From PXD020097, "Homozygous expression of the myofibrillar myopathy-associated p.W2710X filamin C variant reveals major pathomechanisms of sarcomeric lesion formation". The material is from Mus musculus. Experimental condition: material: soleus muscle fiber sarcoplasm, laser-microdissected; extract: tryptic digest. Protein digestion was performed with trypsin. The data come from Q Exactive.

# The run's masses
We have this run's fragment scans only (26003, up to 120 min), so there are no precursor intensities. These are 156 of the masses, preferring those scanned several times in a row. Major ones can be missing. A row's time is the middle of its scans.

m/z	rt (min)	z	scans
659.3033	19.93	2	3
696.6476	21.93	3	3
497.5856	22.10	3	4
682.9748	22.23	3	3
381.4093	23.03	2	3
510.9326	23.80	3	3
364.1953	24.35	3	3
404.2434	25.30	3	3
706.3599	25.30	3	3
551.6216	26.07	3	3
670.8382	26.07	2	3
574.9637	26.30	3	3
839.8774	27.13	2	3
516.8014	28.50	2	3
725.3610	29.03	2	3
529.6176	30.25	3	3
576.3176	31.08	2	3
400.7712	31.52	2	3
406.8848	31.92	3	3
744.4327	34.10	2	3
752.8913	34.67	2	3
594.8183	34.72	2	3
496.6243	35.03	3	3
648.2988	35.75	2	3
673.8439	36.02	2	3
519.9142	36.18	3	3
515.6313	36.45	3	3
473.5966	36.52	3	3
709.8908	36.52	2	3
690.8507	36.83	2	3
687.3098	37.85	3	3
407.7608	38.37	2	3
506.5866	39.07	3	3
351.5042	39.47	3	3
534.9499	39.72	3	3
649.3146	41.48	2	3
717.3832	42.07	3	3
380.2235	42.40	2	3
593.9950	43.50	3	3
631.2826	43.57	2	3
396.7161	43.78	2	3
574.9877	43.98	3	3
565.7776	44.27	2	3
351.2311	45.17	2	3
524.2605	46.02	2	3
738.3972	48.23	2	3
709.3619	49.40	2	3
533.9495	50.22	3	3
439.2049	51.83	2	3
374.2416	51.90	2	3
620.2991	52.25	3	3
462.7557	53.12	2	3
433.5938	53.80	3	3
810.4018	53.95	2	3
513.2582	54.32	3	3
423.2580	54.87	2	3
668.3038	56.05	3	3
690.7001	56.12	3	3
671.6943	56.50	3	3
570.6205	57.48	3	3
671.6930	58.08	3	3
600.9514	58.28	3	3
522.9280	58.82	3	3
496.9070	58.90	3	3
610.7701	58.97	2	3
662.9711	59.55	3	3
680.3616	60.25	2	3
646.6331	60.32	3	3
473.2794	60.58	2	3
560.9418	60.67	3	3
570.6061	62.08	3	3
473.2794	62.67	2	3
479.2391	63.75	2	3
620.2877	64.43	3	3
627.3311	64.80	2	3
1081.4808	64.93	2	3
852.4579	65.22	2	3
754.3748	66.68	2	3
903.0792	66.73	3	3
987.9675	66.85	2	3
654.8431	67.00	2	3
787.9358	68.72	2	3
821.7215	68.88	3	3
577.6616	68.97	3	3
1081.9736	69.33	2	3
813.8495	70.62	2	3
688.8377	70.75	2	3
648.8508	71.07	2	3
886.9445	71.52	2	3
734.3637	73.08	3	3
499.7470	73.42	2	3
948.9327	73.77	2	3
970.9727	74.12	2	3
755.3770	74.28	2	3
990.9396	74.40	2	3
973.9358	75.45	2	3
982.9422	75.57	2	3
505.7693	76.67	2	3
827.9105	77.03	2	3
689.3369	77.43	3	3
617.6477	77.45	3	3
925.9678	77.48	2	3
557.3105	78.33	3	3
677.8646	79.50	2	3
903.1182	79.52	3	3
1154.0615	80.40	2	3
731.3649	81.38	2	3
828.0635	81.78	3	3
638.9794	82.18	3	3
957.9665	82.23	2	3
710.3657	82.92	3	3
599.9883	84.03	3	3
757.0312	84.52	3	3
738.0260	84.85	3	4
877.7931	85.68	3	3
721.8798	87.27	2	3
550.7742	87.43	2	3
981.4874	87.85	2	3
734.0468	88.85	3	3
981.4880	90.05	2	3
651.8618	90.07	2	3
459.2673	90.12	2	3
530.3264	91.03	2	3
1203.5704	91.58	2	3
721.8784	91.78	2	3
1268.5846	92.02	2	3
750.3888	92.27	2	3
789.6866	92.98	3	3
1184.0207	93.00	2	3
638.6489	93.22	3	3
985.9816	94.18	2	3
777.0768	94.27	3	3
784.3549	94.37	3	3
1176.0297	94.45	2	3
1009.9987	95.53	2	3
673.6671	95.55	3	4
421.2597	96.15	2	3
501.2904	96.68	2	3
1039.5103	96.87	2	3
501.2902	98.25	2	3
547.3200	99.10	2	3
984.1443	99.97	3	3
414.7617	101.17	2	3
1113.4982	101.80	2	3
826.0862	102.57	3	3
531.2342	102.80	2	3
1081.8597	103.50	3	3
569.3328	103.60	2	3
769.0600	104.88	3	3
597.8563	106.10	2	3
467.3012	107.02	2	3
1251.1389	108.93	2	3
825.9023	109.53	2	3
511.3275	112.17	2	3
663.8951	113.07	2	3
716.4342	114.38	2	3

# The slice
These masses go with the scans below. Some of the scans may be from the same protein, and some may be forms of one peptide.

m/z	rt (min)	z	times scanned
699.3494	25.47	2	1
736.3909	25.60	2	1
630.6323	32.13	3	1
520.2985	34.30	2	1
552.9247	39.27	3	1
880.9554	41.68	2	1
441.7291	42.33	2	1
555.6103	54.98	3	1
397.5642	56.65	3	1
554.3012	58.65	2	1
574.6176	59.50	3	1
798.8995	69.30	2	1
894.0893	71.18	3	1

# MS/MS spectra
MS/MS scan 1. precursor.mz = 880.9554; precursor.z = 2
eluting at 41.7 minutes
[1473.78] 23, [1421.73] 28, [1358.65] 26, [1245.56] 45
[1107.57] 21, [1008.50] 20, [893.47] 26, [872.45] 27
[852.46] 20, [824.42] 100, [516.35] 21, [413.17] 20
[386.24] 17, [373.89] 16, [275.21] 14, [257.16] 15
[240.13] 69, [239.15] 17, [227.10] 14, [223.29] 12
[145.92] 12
Sequence: IPEGEKVDFDDIQKK 0.99
Fragment ions:
m/z 275.21: y2+
m/z 516.35: y4+
m/z 893.47: y7+
m/z 1008.50: y8+
m/z 1107.57: y9+
m/z 1421.73: y12+
m/z 824.42: y14++
m/z 1245.56: b11+
m/z 1358.65: b12+
m/z 386.24: y3-NH3+
m/z 227.10: int(PE)
m/z 257.16: int(QK)
m/z 413.17: int(PEGE)

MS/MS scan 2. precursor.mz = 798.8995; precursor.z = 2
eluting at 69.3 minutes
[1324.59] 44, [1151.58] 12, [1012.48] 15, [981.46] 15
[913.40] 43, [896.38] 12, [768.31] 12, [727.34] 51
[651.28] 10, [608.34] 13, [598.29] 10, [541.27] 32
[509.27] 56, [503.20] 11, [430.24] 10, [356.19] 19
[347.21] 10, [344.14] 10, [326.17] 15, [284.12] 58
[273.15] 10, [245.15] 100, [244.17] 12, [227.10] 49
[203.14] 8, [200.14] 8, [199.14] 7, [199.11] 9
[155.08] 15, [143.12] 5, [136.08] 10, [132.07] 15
Sequence: (cam)-VAQGQGEGEVGPEVAL 0.40
Fragment ions:
m/z 203.14: y2+
m/z 356.19: b3+
m/z 541.27: b5+
m/z 598.29: b6+
m/z 727.34: b7+
m/z 913.40: b9+
m/z 1012.48: b10+
m/z 896.38: b9-NH3+
m/z 200.14: a2+
m/z 284.12: int(GPE)
m/z 326.17: int(PEV)

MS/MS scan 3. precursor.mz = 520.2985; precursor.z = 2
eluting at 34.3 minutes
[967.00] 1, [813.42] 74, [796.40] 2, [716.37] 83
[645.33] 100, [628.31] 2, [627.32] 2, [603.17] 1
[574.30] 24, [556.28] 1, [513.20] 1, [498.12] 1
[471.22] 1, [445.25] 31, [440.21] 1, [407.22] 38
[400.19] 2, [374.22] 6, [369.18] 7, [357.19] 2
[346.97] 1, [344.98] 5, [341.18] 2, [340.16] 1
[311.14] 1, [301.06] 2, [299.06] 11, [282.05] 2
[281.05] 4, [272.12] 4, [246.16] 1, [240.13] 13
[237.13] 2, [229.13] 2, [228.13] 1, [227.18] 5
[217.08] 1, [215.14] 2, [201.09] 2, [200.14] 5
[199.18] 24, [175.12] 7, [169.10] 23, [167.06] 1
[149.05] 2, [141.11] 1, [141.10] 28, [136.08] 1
Sequence: LLPAAEAQAR 0.99
Fragment ions:
m/z 175.12: y1+
m/z 246.16: y2+
m/z 374.22: y3+
m/z 445.25: y4+
m/z 574.30: y5+
m/z 645.33: y6+
m/z 716.37: y7+
m/z 813.42: y8+
m/z 407.22: y8++
m/z 227.18: b2+
m/z 229.13: y2-NH3+
m/z 357.19: y3-NH3+
m/z 556.28: y5-H2O+
m/z 627.32: y6-H2O+
m/z 628.31: y6-NH3+
m/z 796.40: y8-NH3+
m/z 199.18: a2+
m/z 141.10: int(PA-CO)
m/z 169.10: int(PA)
m/z 201.09: int(AE)
m/z 240.13: int(PAA)
m/z 272.12: int(AAE)
m/z 369.18: int(PAAE)
m/z 400.19: int(AEAQ)
m/z 440.21: int(PAAEA)

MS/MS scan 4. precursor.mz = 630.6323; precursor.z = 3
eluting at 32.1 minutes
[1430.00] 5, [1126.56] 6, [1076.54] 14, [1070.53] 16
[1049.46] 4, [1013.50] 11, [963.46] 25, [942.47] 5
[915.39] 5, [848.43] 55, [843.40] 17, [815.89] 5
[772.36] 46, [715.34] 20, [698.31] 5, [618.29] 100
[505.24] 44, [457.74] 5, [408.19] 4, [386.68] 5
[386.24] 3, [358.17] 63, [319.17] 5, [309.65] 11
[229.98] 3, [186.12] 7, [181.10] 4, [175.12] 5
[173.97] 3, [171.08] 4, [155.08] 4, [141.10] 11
Sequence: no reliable match

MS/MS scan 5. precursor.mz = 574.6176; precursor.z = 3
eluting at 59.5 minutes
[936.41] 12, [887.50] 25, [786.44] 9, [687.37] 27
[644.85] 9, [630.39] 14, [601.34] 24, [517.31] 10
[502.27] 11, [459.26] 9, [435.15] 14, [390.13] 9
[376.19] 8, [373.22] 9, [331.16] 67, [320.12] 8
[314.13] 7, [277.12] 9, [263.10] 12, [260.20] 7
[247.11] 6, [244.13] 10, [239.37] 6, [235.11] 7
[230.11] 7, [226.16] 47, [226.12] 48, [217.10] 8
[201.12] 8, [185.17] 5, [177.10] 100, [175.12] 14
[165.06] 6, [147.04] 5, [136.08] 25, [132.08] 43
Sequence: (cam)-FDDPKFEVIDKPQS 0.35
Fragment ions:
m/z 331.16: y3+
m/z 459.26: y4+
m/z 687.37: y6+
m/z 786.44: y7+
m/z 320.12: b2+
m/z 435.15: b3+
m/z 936.41: b7+
m/z 314.13: y3-NH3+
m/z 177.10: a1+
m/z 373.22: int(PKF)
m/z 376.19: int(FEV)
m/z 502.27: int(PKFE)
m/z 601.34: int(PKFEV)

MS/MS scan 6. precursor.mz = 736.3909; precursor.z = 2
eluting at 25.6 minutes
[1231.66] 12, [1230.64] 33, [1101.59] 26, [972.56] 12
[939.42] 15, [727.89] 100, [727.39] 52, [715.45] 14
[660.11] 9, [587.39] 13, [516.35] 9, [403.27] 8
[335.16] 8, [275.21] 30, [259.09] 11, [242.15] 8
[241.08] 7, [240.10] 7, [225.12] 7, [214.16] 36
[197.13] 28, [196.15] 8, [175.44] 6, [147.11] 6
Sequence: QLEEEQQALQKK 0.99
Fragment ions:
m/z 147.11: y1+
m/z 275.21: y2+
m/z 403.27: y3+
m/z 516.35: y4+
m/z 587.39: y5+
m/z 715.45: y6+
m/z 972.56: y8+
m/z 1101.59: y9+
m/z 1230.64: y10+
m/z 242.15: b2+
m/z 225.12: b2-NH3+
m/z 939.42: b8-NH3+
m/z 214.16: a2+
m/z 727.39: prec-H2O++
m/z 727.89: prec-NH3++
m/z 241.08: int(EE-H2O)
m/z 259.09: int(EE)

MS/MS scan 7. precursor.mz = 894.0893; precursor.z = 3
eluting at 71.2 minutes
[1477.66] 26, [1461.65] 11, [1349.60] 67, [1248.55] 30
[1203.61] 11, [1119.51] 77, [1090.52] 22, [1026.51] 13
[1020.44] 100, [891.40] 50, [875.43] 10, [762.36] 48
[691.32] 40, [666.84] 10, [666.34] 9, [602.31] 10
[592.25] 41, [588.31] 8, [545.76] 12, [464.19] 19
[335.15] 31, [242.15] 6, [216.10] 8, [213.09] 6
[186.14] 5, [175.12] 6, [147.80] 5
Sequence: not identified

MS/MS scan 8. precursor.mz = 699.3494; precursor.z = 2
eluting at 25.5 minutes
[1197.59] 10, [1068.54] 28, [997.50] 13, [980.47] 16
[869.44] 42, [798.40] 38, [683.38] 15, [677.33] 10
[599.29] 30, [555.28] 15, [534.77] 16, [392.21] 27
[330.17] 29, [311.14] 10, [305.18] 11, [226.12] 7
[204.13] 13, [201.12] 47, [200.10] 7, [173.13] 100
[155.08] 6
Sequence: no peptide assigned

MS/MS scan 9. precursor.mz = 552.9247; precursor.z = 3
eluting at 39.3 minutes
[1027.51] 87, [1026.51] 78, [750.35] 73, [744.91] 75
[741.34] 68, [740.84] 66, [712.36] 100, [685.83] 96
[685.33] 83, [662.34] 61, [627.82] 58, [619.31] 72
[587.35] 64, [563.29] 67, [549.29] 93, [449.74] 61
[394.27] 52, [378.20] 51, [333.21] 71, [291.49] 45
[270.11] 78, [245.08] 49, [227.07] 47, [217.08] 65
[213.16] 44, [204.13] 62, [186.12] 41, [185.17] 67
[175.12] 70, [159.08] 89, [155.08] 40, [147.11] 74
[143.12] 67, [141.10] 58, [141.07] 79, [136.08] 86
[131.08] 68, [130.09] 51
Sequence: GTEDEVEK(cam)YSESVK 0.40; GTEDEVE(cam)KYSESVK 0.35
Fragment ions (top candidate):
m/z 147.11: y1+
m/z 333.21: y3+
m/z 549.29: y5+
m/z 712.36: y6+
m/z 1026.51: y8+
m/z 563.29: y9++
m/z 627.82: y10++
m/z 685.33: y11++
m/z 159.08: b2+
m/z 130.09: y1-NH3+
m/z 740.84: y12-H2O++
m/z 741.34: y12-NH3++
m/z 141.07: b2-H2O+
m/z 270.11: b3-H2O+
m/z 131.08: a2+
m/z 217.08: int(SE)
m/z 227.07: int(ED-H2O)
m/z 245.08: int(ED)
m/z 136.08: imm. Y
m/z 685.83: y11++ M+1
m/z 1027.51: y8+ M+1

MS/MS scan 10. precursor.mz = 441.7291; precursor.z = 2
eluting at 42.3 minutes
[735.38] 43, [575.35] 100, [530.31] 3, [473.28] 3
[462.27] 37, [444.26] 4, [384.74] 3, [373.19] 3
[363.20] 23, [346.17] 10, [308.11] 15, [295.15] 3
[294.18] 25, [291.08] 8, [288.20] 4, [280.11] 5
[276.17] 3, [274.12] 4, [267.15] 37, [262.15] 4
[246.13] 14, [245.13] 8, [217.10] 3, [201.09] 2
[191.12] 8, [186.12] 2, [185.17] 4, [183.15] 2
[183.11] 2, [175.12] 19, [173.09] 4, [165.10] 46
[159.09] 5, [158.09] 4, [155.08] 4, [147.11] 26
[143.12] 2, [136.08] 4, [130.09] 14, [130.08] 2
Sequence: FC(cam)LVTSR 0.99
Fragment ions:
m/z 175.12: y1+
m/z 262.15: y2+
m/z 363.20: y3+
m/z 462.27: y4+
m/z 575.35: y5+
m/z 735.38: y6+
m/z 308.11: b2+
m/z 158.09: y1-NH3+
m/z 245.13: y2-NH3+
m/z 346.17: y3-NH3+
m/z 444.26: y4-H2O+
m/z 280.11: a2+
m/z 246.13: int(C(cam)L-CO)
m/z 274.12: int(C(cam)L)
m/z 373.19: int(C(cam)LV)

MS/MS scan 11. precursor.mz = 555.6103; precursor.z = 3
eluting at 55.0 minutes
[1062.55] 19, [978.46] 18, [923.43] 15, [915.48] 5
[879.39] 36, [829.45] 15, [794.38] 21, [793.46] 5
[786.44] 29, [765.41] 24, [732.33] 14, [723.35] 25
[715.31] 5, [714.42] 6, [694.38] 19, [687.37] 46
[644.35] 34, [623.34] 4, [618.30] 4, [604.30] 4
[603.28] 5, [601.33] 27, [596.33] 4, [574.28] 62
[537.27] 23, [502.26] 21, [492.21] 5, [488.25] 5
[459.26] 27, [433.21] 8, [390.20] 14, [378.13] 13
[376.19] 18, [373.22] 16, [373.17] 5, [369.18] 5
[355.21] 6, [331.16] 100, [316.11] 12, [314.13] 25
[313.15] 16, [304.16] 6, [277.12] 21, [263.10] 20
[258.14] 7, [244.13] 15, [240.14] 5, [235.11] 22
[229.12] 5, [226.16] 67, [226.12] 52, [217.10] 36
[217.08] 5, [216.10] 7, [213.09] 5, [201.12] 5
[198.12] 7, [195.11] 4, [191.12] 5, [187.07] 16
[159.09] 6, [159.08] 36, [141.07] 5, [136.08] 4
Sequence: FDDPKFEVIDKPQS 0.99
Fragment ions:
m/z 331.16: y3+
m/z 459.26: y4+
m/z 574.28: y5+
m/z 687.37: y6+
m/z 786.44: y7+
m/z 915.48: y8+
m/z 1062.55: y9+
m/z 644.35: y11++
m/z 263.10: b2+
m/z 378.13: b3+
m/z 603.28: b5+
m/z 879.39: b7+
m/z 978.46: b8+
m/z 216.10: y2-H2O+
m/z 217.08: y2-NH3+
m/z 313.15: y3-H2O+
m/z 314.13: y3-NH3+
m/z 537.27: b9-H2O++
m/z 235.11: a2+
m/z 198.12: int(PQ-CO)
m/z 201.12: int(EV-CO)
m/z 213.09: int(DP)
m/z 226.12: int(PQ)
m/z 226.16: int(PK)
m/z 229.12: int(EV)
m/z 244.13: int(DK)
m/z 277.12: int(FE)
m/z 373.22: int(PKF)
m/z 376.19: int(FEV)
m/z 488.25: int(DPKF)
m/z 502.26: int(PKFE)
m/z 601.33: int(PKFEV)
m/z 714.42: int(PKFEVI)

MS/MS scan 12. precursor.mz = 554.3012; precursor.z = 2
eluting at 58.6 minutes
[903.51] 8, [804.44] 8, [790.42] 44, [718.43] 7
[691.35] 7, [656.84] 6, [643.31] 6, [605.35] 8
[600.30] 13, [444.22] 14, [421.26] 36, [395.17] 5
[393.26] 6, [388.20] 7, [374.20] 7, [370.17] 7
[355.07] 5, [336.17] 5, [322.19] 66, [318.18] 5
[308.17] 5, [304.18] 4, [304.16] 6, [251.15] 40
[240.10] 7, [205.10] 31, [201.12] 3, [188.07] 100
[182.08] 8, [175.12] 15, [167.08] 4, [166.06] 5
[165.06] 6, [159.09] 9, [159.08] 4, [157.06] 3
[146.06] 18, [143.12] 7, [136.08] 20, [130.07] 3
Sequence: LHAVPSQGLW 0.99
Fragment ions:
m/z 205.10: y1+
m/z 318.18: y2+
m/z 251.15: b2+
m/z 322.19: b3+
m/z 421.26: b4+
m/z 605.35: b6+
m/z 790.42: b8+
m/z 903.51: b9+
m/z 304.18: b3-H2O+
m/z 393.26: a4+
m/z 308.17: int(HAV)
m/z 370.17: int(PSQG)
m/z 159.09: imm. W

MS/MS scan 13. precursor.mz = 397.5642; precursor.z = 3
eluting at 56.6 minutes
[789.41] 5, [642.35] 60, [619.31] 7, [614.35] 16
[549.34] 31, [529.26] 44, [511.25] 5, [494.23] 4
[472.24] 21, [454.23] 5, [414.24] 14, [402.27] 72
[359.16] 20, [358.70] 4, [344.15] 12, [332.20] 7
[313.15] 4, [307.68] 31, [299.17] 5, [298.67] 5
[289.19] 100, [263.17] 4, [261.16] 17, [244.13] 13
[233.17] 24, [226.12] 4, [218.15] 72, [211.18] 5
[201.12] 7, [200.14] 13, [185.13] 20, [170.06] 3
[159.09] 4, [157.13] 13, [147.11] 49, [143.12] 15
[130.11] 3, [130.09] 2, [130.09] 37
Sequence: GLKDDLFLAAK 0.99
Fragment ions:
m/z 147.11: y1+
m/z 218.15: y2+
m/z 289.19: y3+
m/z 402.27: y4+
m/z 549.34: y5+
m/z 414.24: b4+
m/z 529.26: b5+
m/z 642.35: b6+
m/z 789.41: b7+
m/z 130.09: y1-NH3+
m/z 200.14: y2-H2O+
m/z 201.12: y2-NH3+
m/z 511.25: b5-H2O+
m/z 143.12: a2+
m/z 614.35: a6+
m/z 157.13: int(LA-CO)
m/z 185.13: int(LA)
m/z 233.17: int(LF-CO)
m/z 244.13: int(KD)
m/z 261.16: int(LF)
m/z 332.20: int(FLA)
m/z 344.15: int(DDL)
m/z 359.16: int(KDD)
m/z 472.24: int(LKDD)

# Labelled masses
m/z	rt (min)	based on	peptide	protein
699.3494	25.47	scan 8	unassigned	-
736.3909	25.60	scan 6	QLEEEQQALQKK	Tpm2
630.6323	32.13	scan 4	unassigned	-
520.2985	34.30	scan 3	LLPAAEAQAR	Trim72
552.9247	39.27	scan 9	GTEDEVEK(cam)YSESVK (only a guess)	Tpm2, if the peptide is right
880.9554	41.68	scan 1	IPEGEKVDFDDIQKK	Tnnt3
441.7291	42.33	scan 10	FC(cam)LVTSR	Trim72
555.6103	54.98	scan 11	FDDPKFEVIDKPQS	Atp5pf
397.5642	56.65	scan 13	GLKDDLFLAAK	Smyd1
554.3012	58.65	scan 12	LHAVPSQGLW	Trim72
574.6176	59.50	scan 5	(cam)-FDDPKFEVIDKPQS (only a guess)	Atp5pf, if the peptide is right
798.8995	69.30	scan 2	(cam)-VAQGQGEGEVGPEVAL (only a guess)	Ndufb7, if the peptide is right
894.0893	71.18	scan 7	unassigned	-

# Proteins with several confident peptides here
- Scans 3, 10 and 12: 3 peptides of Tripartite motif-containing protein 72 (Trim72, Q1XH17). These scans cover residues 119-128, 241-247 and 372-381 of its 477 residues.